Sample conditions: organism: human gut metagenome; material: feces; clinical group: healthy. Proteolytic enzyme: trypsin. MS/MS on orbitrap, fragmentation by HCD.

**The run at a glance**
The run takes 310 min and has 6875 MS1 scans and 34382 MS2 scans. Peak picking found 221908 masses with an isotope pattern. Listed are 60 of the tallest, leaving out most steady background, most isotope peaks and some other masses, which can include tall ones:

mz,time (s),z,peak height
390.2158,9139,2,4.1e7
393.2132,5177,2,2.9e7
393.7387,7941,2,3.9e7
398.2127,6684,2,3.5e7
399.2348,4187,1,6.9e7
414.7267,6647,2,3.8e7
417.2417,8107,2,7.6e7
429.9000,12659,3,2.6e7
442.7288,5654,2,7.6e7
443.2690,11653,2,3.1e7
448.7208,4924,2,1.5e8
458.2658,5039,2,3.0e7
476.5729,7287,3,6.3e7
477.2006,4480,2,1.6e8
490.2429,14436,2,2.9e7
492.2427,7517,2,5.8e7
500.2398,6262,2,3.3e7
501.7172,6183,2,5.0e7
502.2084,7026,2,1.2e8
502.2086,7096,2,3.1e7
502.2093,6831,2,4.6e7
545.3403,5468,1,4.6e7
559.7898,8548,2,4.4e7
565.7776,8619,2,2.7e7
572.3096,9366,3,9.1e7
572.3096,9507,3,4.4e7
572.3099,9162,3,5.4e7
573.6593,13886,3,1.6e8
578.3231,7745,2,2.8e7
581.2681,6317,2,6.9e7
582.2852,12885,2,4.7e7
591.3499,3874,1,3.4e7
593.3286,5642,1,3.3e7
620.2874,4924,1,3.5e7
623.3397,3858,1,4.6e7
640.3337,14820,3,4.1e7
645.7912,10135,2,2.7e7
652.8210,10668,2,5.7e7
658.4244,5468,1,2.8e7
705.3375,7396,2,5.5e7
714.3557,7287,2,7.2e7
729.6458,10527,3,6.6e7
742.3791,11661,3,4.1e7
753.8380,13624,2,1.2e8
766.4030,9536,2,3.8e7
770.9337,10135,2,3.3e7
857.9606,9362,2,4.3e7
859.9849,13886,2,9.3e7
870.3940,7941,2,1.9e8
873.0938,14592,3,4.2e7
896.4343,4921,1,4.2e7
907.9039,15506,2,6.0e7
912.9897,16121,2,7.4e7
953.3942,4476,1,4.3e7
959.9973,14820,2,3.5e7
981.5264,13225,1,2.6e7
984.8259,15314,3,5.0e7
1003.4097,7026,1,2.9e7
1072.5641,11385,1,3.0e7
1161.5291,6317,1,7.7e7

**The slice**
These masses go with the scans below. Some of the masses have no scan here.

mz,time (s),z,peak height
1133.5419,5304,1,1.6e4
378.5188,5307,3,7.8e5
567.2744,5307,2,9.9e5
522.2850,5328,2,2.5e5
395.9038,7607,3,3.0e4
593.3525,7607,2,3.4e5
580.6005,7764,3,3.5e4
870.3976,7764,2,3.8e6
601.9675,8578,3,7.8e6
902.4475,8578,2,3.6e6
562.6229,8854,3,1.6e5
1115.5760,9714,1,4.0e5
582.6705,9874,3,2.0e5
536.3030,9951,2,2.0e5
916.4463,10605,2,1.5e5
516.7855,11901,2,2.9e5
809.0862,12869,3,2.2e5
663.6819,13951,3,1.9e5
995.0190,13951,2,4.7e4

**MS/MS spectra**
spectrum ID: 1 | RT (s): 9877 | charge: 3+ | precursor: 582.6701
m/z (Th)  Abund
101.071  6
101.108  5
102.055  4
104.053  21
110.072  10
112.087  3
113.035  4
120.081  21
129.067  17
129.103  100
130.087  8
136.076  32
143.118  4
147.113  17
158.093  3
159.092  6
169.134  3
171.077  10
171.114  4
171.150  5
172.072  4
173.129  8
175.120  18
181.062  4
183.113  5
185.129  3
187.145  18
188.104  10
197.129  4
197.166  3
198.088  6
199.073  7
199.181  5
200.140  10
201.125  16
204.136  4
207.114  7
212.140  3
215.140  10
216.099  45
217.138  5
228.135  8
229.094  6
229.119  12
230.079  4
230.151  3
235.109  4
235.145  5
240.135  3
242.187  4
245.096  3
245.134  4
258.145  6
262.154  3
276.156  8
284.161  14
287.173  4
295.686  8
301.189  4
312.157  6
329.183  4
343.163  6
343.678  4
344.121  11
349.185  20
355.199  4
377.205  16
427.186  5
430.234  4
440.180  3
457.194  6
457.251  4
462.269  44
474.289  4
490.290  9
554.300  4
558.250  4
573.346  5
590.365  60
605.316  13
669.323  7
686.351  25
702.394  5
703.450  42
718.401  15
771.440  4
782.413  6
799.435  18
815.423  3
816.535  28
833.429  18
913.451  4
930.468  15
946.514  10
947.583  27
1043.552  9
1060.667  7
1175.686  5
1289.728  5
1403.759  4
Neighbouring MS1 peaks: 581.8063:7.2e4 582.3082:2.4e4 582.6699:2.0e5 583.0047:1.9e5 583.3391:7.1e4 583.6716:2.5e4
Ranked matches:
1. KTLNNDIMLIKLSSR (confidence 99%)
Labelled peaks: 175.12 = y1, 262.15 = y2, 349.19 = y3, 462.27 = y4, 590.37 = y5, 295.69 = y5++, 703.45 = y6, 816.54 = y7, 947.58 = y8, 474.29 = y8++, 1060.67 = y9, 1175.69 = y10, 1289.73 = y11, 702.39 = y12++, 230.15 = b2, 686.35 = b6, 343.68 = b6++, 799.44 = b7, 930.47 = b8, 1043.55 = b9, 158.09 = y1-NH3, 287.17 = y5-NH3++, 212.14 = b2-H2O, 554.30 = b5-NH3, 669.32 = b6-NH3, 782.41 = b7-NH3, 913.45 = b8-NH3, 101.11 = a1, 771.44 = a7, 329.18 = TLN internal, 343.16 = NDI internal, 344.12 = NND internal, 104.05 = immonium M, 112.09 = immonium R-NH3

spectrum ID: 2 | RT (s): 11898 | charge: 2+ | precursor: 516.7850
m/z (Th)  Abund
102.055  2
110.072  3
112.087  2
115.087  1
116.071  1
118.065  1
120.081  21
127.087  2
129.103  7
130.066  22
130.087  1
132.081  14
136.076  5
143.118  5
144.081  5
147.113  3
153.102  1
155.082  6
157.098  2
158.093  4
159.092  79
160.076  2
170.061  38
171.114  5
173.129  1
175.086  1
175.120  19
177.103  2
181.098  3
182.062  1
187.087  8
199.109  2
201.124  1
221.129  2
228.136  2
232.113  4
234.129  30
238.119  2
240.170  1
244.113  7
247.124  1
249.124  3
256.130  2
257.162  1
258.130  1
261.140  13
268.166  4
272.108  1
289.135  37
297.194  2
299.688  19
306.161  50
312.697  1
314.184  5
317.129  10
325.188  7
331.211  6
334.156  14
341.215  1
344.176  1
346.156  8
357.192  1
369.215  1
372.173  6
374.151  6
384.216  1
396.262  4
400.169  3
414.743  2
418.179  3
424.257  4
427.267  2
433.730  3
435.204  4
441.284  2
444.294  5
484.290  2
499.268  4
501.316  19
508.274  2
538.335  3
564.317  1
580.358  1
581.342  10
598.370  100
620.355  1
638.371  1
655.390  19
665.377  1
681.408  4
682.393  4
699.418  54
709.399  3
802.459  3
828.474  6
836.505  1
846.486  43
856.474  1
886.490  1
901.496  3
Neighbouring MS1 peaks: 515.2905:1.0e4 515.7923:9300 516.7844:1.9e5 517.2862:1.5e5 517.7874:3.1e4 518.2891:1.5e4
Ranked matches:
1. WFTPGIGVR (confidence 99%)
Labelled peaks: 175.12 = y1, 331.21 = y3, 444.29 = y4, 501.32 = y5, 598.37 = y6, 299.69 = y6++, 699.42 = y7, 846.49 = y8, 334.16 = b2, 435.20 = b3, 158.09 = y1-NH3, 257.16 = y2-NH3, 314.18 = y3-NH3, 427.27 = y4-NH3, 484.29 = y5-NH3, 581.34 = y6-NH3, 681.41 = y7-H2O, 682.39 = y7-NH3, 828.47 = y8-H2O, 414.74 = y8-H2O++, 306.16 = a2, 508.27 = parent-NH3++, 127.09 = PG-CO internal, 129.10 = GV-CO internal, 143.12 = GI-CO internal, 155.08 = PG internal, 157.10 = GV internal, 171.11 = GI internal, 181.10 = TP-H2O internal, 199.11 = TP internal, 221.13 = FT-CO internal, 228.14 = GIG internal, 238.12 = TPG-H2O internal, 249.12 = FT internal, 256.13 = TPG internal, 268.17 = PGI internal, 325.19 = PGIG internal, 369.22 = TPGI internal, 424.26 = PGIGV internal, 112.09 = immonium R-NH3, 120.08 = immonium F, 159.09 = immonium W

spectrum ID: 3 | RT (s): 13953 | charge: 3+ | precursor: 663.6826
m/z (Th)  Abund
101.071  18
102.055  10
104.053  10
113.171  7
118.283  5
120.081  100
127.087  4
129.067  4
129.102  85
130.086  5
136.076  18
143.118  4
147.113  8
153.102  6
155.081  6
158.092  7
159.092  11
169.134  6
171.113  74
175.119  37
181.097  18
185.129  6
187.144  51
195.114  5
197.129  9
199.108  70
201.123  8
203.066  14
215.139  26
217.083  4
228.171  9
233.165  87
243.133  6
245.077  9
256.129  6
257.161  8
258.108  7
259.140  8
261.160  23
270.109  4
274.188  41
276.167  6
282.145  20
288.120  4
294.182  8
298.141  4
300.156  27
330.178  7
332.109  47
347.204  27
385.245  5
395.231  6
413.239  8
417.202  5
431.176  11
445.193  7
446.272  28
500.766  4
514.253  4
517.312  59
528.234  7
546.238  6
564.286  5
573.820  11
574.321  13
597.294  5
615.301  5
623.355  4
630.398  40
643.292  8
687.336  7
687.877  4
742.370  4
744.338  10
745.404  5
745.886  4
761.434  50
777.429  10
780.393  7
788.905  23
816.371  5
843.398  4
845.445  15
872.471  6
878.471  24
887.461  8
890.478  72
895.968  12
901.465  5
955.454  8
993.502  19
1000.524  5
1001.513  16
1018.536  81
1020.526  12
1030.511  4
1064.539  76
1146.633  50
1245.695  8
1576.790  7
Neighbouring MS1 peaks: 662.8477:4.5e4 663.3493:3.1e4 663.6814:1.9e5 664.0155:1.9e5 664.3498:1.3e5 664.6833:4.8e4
Ranked matches:
1. TPTISDEVKQEMLAVATR (confidence 99%)
Labelled peaks: 175.12 = y1, 276.17 = y2, 347.20 = y3, 446.27 = y4, 517.31 = y5, 630.40 = y6, 761.43 = y7, 890.48 = y8, 1018.54 = y9, 1146.63 = y10, 573.82 = y10++, 1245.70 = y11, 623.36 = y11++, 687.88 = y12++, 1576.79 = y14, 788.91 = y14++, 845.45 = y15++, 895.97 = y16++, 199.11 = b2, 300.16 = b3, 413.24 = b4, 615.30 = b6, 744.34 = b7, 158.09 = y1-NH3, 259.14 = y2-NH3, 330.18 = y3-NH3, 872.47 = y8-H2O, 1000.52 = y9-H2O, 1001.51 = y9-NH3, 500.77 = y9-H2O++, 780.39 = y14-NH3++, 887.46 = y16-NH3++, 181.10 = b2-H2O, 282.15 = b3-H2O, 395.23 = b4-H2O, 597.29 = b6-H2O, 171.11 = a2, 385.25 = a4, 185.13 = LA internal, 187.14 = TI-CO internal, 197.13 = TI-H2O internal, 201.12 = IS internal, 203.07 = SD internal, 215.14 = TI internal, 217.08 = DE-CO internal, 228.17 = VK internal, 245.08 = DE internal, 257.16 = KQ internal, 258.11 = QE internal, 332.11 = SDE internal, 417.20 = TISD internal, 431.18 = SDEV internal, 445.19 = ISDE internal, 514.25 = PTISD internal, 643.29 = PTISDE internal, 101.07 = immonium Q, 102.06 = immonium E, 104.05 = immonium M, 574.32 = y10++ isotope

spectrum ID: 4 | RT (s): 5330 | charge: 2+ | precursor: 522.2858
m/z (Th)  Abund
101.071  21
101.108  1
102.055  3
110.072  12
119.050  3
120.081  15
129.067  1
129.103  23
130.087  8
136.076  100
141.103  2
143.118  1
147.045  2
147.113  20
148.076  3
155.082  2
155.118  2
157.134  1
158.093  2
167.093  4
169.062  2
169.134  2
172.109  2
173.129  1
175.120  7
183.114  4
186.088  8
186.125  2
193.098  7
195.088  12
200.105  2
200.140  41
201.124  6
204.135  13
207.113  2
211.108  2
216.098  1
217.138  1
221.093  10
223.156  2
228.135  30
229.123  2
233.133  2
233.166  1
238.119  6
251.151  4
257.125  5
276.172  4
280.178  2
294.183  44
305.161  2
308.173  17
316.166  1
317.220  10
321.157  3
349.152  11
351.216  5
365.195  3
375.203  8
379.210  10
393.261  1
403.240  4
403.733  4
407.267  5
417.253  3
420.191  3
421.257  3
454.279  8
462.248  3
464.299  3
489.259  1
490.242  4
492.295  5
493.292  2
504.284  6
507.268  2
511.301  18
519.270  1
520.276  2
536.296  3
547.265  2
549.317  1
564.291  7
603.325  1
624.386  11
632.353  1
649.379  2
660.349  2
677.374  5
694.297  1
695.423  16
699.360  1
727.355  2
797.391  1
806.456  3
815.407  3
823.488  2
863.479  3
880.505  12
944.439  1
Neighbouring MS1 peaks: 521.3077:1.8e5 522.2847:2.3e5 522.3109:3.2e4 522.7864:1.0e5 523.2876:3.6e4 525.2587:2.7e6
Ranked matches:
1. YGQAIGHIGK (confidence 99%)
Labelled peaks: 147.11 = y1, 204.14 = y2, 317.22 = y3, 454.28 = y4, 511.30 = y5, 624.39 = y6, 695.42 = y7, 823.49 = y8, 880.51 = y9, 221.09 = b2, 349.15 = b3, 420.19 = b4, 727.36 = b7, 129.10 = y1-H2O, 130.09 = y1-NH3, 186.13 = y2-H2O, 806.46 = y8-NH3, 403.73 = y8-NH3++, 863.48 = y9-NH3, 193.10 = a2, 321.16 = a3, 699.36 = a7, 158.09 = GQ-CO internal, 167.09 = GH-CO internal, 172.11 = QA-CO internal, 186.09 = GQ internal, 195.09 = GH internal, 200.11 = QA internal, 223.16 = HI-CO internal, 251.15 = HI internal, 257.13 = GQA internal, 308.17 = IGH internal, 365.20 = GHIG internal, 379.21 = AIGH internal, 421.26 = IGHI internal, 101.07 = immonium Q, 101.11 = immonium K, 110.07 = immonium H, 136.08 = immonium Y

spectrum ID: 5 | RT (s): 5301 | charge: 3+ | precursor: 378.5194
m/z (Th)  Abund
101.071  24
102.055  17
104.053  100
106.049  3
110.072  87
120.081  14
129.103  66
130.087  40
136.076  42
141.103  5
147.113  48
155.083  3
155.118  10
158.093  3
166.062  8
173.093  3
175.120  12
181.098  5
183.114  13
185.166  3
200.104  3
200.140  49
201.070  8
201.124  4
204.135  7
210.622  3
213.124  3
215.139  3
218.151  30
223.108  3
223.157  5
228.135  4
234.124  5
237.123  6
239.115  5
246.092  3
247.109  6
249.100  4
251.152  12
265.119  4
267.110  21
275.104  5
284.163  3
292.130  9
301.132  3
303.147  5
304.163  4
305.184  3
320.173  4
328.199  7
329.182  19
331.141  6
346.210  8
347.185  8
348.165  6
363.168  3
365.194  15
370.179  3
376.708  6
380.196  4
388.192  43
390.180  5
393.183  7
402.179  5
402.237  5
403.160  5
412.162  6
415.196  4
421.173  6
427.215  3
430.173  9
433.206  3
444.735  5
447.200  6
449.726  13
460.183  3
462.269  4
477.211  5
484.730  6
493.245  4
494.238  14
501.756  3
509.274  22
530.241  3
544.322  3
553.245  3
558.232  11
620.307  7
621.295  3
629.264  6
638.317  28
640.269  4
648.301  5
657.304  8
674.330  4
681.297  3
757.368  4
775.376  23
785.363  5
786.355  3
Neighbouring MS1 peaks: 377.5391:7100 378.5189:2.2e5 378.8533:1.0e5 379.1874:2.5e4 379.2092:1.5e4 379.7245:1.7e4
Ranked matches:
1. MNLHEYQAK (confidence 99%)
Labelled peaks: 147.11 = y1, 218.15 = y2, 346.21 = y3, 509.27 = y4, 638.32 = y5, 775.38 = y6, 388.19 = y6++, 444.74 = y7++, 501.76 = y8++, 246.09 = b2, 129.10 = y1-H2O, 130.09 = y1-NH3, 200.14 = y2-H2O, 201.12 = y2-NH3, 328.20 = y3-H2O, 329.18 = y3-NH3, 620.31 = y5-H2O, 621.30 = y5-NH3, 757.37 = y6-H2O, 493.25 = y8-NH3++, 200.10 = QA internal, 223.16 = LH-CO internal, 228.14 = NL internal, 239.12 = HE-CO internal, 249.10 = HE-H2O internal, 251.15 = LH internal, 267.11 = HE internal, 292.13 = YQ internal, 363.17 = YQA internal, 365.19 = NLH internal, 380.20 = LHE internal, 403.16 = EYQ-H2O internal, 412.16 = HEY-H2O internal, 421.17 = EYQ internal, 430.17 = HEY internal, 494.24 = NLHE internal, 558.23 = HEYQ internal, 101.07 = immonium Q, 102.06 = immonium E, 104.05 = immonium M, 110.07 = immonium H, 136.08 = immonium Y

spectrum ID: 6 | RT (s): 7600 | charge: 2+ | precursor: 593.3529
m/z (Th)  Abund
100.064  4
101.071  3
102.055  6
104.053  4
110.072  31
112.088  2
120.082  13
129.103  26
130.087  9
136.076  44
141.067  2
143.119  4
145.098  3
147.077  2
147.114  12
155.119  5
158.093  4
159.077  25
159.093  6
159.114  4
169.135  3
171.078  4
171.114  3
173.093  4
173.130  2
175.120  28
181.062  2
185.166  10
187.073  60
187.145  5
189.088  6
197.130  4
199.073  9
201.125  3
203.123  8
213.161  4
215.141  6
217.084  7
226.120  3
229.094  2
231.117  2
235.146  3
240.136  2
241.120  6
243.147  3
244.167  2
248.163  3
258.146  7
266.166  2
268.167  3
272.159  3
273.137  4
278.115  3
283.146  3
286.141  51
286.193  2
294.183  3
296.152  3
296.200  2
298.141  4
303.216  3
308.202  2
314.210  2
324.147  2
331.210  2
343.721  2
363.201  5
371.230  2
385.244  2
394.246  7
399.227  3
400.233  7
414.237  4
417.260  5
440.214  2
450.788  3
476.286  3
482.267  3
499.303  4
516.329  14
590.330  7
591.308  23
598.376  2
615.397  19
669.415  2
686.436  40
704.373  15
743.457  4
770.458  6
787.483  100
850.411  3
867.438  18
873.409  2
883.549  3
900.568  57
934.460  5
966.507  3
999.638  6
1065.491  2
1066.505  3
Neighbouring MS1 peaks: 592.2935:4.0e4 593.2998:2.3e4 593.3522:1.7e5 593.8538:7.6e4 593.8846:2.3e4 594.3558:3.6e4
Ranked matches:
1. DAVITAVVNKR (confidence 99%)
Labelled peaks: 175.12 = y1, 303.22 = y2, 417.26 = y3, 516.33 = y4, 615.40 = y5, 308.20 = y5++, 686.44 = y6, 343.72 = y6++, 787.48 = y7, 394.25 = y7++, 900.57 = y8, 450.79 = y8++, 999.64 = y9, 187.07 = b2, 286.14 = b3, 399.23 = b4, 158.09 = y1-NH3, 400.23 = y3-NH3, 499.30 = y4-NH3, 598.38 = y5-NH3, 669.42 = y6-NH3, 770.46 = y7-NH3, 385.24 = y7-H2O++, 883.55 = y8-NH3, 482.27 = b5-H2O, 159.08 = a2, 258.15 = a3, 371.23 = a4, 143.12 = AV-CO internal, 145.10 = TA-CO internal, 171.11 = AV internal, 173.09 = TA internal, 185.17 = VI-CO internal, 187.15 = IT-CO internal, 197.13 = IT-H2O internal, 213.16 = VI internal, 215.14 = IT internal, 243.15 = NK internal, 296.20 = VIT-H2O internal, 314.21 = VIT internal, 112.09 = immonium R-NH3

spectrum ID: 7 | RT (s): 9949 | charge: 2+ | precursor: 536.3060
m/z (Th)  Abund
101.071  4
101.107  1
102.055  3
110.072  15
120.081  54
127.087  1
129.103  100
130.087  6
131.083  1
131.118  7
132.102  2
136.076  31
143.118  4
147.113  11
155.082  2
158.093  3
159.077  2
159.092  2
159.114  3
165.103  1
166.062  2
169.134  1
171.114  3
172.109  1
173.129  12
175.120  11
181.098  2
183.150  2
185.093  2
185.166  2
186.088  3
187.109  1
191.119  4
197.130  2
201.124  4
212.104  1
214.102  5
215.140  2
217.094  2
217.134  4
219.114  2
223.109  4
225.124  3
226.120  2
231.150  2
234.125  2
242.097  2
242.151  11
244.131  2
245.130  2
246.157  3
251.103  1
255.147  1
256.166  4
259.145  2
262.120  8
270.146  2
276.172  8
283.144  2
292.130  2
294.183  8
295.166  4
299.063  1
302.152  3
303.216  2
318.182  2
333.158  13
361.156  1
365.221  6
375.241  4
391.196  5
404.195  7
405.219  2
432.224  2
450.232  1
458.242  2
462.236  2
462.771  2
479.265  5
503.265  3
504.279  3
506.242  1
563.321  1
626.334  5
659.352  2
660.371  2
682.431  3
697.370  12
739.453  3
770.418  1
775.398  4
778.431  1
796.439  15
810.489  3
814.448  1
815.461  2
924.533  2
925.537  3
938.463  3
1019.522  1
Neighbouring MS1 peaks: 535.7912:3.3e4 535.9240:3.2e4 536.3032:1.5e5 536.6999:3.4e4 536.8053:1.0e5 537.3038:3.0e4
Ranked matches:
1. FKVAFNAFK (confidence 99%)
Labelled peaks: 147.11 = y1, 294.18 = y2, 365.22 = y3, 479.27 = y4, 626.33 = y5, 697.37 = y6, 796.44 = y7, 924.53 = y8, 462.77 = y8++, 276.17 = b2, 375.24 = b3, 778.43 = b7, 129.10 = y1-H2O, 130.09 = y1-NH3, 462.24 = y4-NH3, 259.15 = b2-NH3, 318.18 = VAF internal, 333.16 = AFN internal, 404.20 = AFNA internal, 432.22 = VAFN internal, 101.11 = immonium K, 120.08 = immonium F

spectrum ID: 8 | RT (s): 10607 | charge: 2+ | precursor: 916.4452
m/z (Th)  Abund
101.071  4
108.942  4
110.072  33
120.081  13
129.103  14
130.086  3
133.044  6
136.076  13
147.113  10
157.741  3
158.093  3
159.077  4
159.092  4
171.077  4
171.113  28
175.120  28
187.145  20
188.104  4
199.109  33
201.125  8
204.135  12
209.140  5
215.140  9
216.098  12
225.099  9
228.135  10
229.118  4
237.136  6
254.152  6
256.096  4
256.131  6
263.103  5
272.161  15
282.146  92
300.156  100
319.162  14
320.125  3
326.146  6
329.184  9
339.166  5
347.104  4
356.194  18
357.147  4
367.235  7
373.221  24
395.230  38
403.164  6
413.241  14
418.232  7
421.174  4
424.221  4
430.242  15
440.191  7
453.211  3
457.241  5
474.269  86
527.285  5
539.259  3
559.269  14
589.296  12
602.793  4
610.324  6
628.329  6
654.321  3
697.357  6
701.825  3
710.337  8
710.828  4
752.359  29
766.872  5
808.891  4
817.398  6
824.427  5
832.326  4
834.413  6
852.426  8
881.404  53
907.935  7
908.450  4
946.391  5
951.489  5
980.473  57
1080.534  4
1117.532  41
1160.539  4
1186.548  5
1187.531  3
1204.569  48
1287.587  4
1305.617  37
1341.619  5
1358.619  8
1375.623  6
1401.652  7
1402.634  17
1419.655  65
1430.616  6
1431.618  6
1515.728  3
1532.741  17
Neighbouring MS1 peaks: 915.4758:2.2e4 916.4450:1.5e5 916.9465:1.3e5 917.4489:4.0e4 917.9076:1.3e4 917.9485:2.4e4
Ranked matches:
1. (+27.99)-GITINTSHVEYDTPTR (confidence 85%)
Labelled peaks: 175.12 = y1, 373.22 = y3, 474.27 = y4, 589.30 = y5, 752.36 = y6, 881.40 = y7, 980.47 = y8, 1117.53 = y9, 559.27 = y9++, 1204.57 = y10, 1305.62 = y11, 1419.66 = y12, 710.34 = y12++, 1532.74 = y13, 766.87 = y13++, 817.40 = y14++, 199.11 = b2, 300.16 = b3, 413.24 = b4, 527.29 = b5, 628.33 = b6, 852.43 = b8, 951.49 = b9, 1080.53 = b10, 1358.62 = b12, 158.09 = y1-NH3, 356.19 = y3-NH3, 457.24 = y4-NH3, 1186.55 = y10-H2O, 1187.53 = y10-NH3, 1401.65 = y12-H2O, 1402.63 = y12-NH3, 701.83 = y12-NH3++, 808.89 = y14-NH3++, 282.15 = b3-H2O, 395.23 = b4-H2O, 610.32 = b6-H2O, 697.36 = b7-H2O, 834.41 = b8-H2O, 171.11 = a2, 272.16 = a3, 824.43 = a8, 907.94 = parent-NH3++, 187.15 = IT-CO internal, 188.10 = NT-CO internal, 201.13 = VE-CO internal, 209.14 = HV-CO internal, 215.14 = IT internal, 216.10 = NT internal, 225.10 = SH internal, 228.14 = IN internal, 229.12 = VE internal, 237.14 = HV internal, 326.15 = TSH internal, 329.18 = TIN internal, 440.19 = NTSH internal, 453.21 = SHVE internal, 110.07 = immonium H, 136.08 = immonium Y

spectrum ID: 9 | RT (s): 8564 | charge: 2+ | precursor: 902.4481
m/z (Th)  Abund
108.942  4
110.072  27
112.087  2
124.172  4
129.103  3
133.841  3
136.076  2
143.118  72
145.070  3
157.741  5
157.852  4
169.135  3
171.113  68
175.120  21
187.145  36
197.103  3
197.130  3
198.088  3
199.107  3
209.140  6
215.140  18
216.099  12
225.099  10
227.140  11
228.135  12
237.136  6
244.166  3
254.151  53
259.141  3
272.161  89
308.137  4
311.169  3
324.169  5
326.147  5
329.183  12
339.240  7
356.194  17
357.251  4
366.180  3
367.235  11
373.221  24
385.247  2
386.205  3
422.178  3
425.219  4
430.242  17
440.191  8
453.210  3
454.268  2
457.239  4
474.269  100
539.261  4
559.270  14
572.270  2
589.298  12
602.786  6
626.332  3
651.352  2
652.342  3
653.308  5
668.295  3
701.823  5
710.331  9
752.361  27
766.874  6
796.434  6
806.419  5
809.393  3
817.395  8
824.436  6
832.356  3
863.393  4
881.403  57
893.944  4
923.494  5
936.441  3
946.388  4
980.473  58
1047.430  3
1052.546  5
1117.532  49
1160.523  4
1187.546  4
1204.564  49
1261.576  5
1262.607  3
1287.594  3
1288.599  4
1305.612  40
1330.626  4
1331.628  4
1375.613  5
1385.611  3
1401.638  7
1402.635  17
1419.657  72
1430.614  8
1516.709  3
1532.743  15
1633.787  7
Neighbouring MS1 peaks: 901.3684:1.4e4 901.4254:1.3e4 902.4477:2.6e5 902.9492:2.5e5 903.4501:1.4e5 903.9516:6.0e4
Compared with scan 8, the neutral mass is about 27.99 Da lighter. Recurring here: that scan's y9++, y10, y11, y12, y12++, y13, y13++ and y14++. Moved by the same mass: that scan's b2 to 171.11, b3 to 272.16, b4 to 385.25, b8 to 824.44, b9 to 923.49.
Ranked matches:
1. GITINTSHVEYDTPTR (confidence 99%)
Labelled peaks: 175.12 = y1, 373.22 = y3, 474.27 = y4, 589.30 = y5, 752.36 = y6, 881.40 = y7, 980.47 = y8, 1117.53 = y9, 559.27 = y9++, 1204.56 = y10, 602.79 = y10++, 1305.61 = y11, 653.31 = y11++, 1419.66 = y12, 710.33 = y12++, 1532.74 = y13, 766.87 = y13++, 1633.79 = y14, 817.40 = y14++, 171.11 = b2, 272.16 = b3, 385.25 = b4, 824.44 = b8, 923.49 = b9, 1052.55 = b10, 1330.63 = b12, 259.14 = y2-NH3, 356.19 = y3-NH3, 457.24 = y4-NH3, 572.27 = y5-NH3, 863.39 = y7-H2O, 1187.55 = y10-NH3, 1287.59 = y11-H2O, 1401.64 = y12-H2O, 1402.64 = y12-NH3, 701.82 = y12-NH3++, 254.15 = b3-H2O, 367.24 = b4-H2O, 806.42 = b8-H2O, 143.12 = a2, 244.17 = a3, 357.25 = a4, 796.43 = a8, 893.94 = parent-NH3++, 187.15 = IT-CO internal, 197.10 = SH-CO internal, 197.13 = IT-H2O internal, 198.09 = NT-H2O internal, 199.11 = TP internal, 209.14 = HV-CO internal, 215.14 = IT internal, 216.10 = NT internal, 225.10 = SH internal, 228.14 = IN internal, 237.14 = HV internal, 308.14 = TSH-H2O internal, 324.17 = SHV internal, 326.15 = TSH internal, 329.18 = TIN internal, 366.18 = HVE internal, 425.22 = TSHV internal, 440.19 = NTSH internal, 453.21 = SHVE internal, 110.07 = immonium H, 112.09 = immonium R-NH3, 136.08 = immonium Y, 1288.60 = y11-H2O isotope, 1331.63 = b12 isotope

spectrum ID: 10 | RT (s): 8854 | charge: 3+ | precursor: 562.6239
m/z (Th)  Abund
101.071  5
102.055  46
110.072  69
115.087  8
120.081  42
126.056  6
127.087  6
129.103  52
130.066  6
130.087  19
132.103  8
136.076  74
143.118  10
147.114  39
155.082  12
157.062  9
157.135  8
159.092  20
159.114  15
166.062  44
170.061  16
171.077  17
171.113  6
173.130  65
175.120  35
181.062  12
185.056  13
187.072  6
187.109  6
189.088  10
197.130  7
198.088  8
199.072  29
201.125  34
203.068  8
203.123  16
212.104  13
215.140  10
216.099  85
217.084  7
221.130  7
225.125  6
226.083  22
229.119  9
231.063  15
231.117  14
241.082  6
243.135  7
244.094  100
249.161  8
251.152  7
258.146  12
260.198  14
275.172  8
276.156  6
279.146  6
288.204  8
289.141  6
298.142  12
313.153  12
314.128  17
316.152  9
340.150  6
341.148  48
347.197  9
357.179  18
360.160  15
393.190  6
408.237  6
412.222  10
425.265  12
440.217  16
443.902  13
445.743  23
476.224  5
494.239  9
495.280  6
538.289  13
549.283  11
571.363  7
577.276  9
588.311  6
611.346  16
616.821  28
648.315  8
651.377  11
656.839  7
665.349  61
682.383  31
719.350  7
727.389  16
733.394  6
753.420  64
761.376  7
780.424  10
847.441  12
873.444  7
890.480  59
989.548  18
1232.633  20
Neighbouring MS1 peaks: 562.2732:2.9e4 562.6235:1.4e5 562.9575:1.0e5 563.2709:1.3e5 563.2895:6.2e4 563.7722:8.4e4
Ranked matches:
1. NELPGGEVHAAWHLR (confidence 99%)
Labelled peaks: 175.12 = y1, 288.20 = y2, 425.27 = y3, 611.35 = y4, 682.38 = y5, 753.42 = y6, 890.48 = y7, 445.74 = y7++, 989.55 = y8, 495.28 = y8++, 588.31 = y10++, 1232.63 = y11, 616.82 = y11++, 665.35 = y12++, 443.90 = y12+++, 244.09 = b2, 357.18 = b3, 408.24 = y3-NH3, 656.84 = y12-NH3++, 226.08 = b2-H2O, 340.15 = b3-NH3, 216.10 = a2, 212.10 = PGG internal, 341.15 = PGGE internal, 440.22 = PGGEV internal, 577.28 = PGGEVH internal, 102.06 = immonium E, 110.07 = immonium H, 159.09 = immonium W

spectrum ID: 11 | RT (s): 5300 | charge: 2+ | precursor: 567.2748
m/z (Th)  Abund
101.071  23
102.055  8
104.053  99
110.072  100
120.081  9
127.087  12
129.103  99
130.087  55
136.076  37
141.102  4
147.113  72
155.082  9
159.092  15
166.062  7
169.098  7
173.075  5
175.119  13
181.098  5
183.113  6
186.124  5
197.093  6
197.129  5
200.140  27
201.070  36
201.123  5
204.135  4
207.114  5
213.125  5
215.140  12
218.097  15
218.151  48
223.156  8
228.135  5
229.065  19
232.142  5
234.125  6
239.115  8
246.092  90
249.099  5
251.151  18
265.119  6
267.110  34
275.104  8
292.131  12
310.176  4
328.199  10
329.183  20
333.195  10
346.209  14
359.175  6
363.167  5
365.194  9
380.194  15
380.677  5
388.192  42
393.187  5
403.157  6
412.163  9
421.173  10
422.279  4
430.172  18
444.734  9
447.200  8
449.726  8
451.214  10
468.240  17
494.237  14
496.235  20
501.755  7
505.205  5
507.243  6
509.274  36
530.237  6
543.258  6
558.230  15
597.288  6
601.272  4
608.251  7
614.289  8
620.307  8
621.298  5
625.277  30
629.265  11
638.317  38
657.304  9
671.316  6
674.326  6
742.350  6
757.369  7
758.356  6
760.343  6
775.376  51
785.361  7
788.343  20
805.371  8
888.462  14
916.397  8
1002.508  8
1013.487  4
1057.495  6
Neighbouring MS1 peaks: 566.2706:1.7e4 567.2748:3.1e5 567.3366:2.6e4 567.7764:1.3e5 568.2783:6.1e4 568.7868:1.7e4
Same neutral mass as scan 5, at another charge and at about the same time. Shared peaks include scan 5's y2, y3, y4, y5, y6, y6++, y7++ and y8++.
Ranked matches:
1. MNLHEYQAK (confidence 99%)
Labelled peaks: 147.11 = y1, 218.15 = y2, 346.21 = y3, 509.27 = y4, 638.32 = y5, 775.38 = y6, 388.19 = y6++, 888.46 = y7, 444.73 = y7++, 1002.51 = y8, 501.76 = y8++, 246.09 = b2, 359.18 = b3, 496.24 = b4, 625.28 = b5, 788.34 = b6, 916.40 = b7, 129.10 = y1-H2O, 130.09 = y1-NH3, 200.14 = y2-H2O, 201.12 = y2-NH3, 328.20 = y3-H2O, 329.18 = y3-NH3, 620.31 = y5-H2O, 757.37 = y6-H2O, 758.36 = y6-NH3, 229.07 = b2-NH3, 608.25 = b5-NH3, 218.10 = a2, 468.24 = a4, 597.29 = a5, 760.34 = a6, 223.16 = LH-CO internal, 228.14 = NL internal, 239.12 = HE-CO internal, 249.10 = HE-H2O internal, 251.15 = LH internal, 267.11 = HE internal, 292.13 = YQ internal, 363.17 = YQA internal, 365.19 = NLH internal, 380.19 = LHE internal, 412.16 = HEY-H2O internal, 421.17 = EYQ internal, 430.17 = HEY internal, 494.24 = NLHE internal, 543.26 = LHEY internal, 558.23 = HEYQ internal, 101.07 = immonium Q, 102.06 = immonium E, 104.05 = immonium M, 110.07 = immonium H, 136.08 = immonium Y

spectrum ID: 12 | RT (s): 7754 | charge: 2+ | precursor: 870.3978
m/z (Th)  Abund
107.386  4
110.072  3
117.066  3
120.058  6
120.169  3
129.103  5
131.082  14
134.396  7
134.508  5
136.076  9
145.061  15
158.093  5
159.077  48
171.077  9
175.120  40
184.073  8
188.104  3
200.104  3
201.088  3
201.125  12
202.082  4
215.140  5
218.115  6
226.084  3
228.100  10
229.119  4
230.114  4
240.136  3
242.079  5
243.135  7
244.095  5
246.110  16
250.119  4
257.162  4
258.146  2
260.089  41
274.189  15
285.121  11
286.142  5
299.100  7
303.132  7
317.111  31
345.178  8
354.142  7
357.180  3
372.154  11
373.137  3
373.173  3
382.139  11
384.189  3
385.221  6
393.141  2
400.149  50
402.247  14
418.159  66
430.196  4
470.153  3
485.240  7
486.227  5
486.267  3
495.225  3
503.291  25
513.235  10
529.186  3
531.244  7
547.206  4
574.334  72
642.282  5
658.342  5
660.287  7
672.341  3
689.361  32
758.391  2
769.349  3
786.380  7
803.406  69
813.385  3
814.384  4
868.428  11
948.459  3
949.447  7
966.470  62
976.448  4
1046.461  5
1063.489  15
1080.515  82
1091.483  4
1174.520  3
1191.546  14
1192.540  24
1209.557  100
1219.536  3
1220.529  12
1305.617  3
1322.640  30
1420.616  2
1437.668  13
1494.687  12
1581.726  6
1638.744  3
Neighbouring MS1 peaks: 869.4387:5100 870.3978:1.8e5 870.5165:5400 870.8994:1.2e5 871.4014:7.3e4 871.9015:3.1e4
Ranked matches:
1. TGSGDIENYNDATQVR (confidence 99%)
Labelled peaks: 175.12 = y1, 274.19 = y2, 402.25 = y3, 503.29 = y4, 574.33 = y5, 689.36 = y6, 803.41 = y7, 966.47 = y8, 1080.52 = y9, 1209.56 = y10, 1322.64 = y11, 1437.67 = y12, 1494.69 = y13, 1581.73 = y14, 1638.74 = y15, 159.08 = b2, 246.11 = b3, 303.13 = b4, 418.16 = b5, 531.24 = b6, 660.29 = b7, 158.09 = y1-NH3, 257.16 = y2-NH3, 385.22 = y3-NH3, 486.27 = y4-NH3, 672.34 = y6-NH3, 786.38 = y7-NH3, 948.46 = y8-H2O, 949.45 = y8-NH3, 1063.49 = y9-NH3, 1191.55 = y10-H2O, 1192.54 = y10-NH3, 1305.62 = y11-NH3, 228.10 = b3-H2O, 285.12 = b4-H2O, 400.15 = b5-H2O, 513.24 = b6-H2O, 642.28 = b7-H2O, 131.08 = a2, 218.12 = a3, 117.07 = GS-CO internal, 145.06 = GS internal, 184.07 = GSG-H2O internal, 201.13 = DI-CO internal, 202.08 = GSG internal, 215.14 = IE-CO internal, 226.08 = EN-H2O internal, 229.12 = DI internal, 230.11 = TQ internal, 242.08 = SGD-H2O internal, 243.14 = IE internal, 244.10 = EN internal, 260.09 = SGD internal, 286.14 = GDI internal, 317.11 = GSGD internal, 357.18 = IEN internal, 373.17 = SGDI internal, 393.14 = YND internal, 136.08 = immonium Y

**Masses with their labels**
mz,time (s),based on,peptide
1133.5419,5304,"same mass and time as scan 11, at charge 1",MNLHEYQAK
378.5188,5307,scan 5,MNLHEYQAK
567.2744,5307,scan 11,MNLHEYQAK
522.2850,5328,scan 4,YGQAIGHIGK
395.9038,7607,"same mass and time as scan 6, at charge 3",DAVITAVVNKR
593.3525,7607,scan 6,DAVITAVVNKR
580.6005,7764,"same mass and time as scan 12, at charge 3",TGSGDIENYNDATQVR
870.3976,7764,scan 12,TGSGDIENYNDATQVR
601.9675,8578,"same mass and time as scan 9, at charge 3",GITINTSHVEYDTPTR
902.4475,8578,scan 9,GITINTSHVEYDTPTR
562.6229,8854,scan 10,NELPGGEVHAAWHLR
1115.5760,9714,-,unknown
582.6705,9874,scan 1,KTLNNDIMLIKLSSR
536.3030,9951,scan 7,FKVAFNAFK
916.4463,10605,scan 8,(+27.99)-GITINTSHVEYDTPTR
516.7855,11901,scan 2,WFTPGIGVR
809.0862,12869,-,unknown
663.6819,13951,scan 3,TPTISDEVKQEMLAVATR
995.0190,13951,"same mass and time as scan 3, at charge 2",TPTISDEVKQEMLAVATR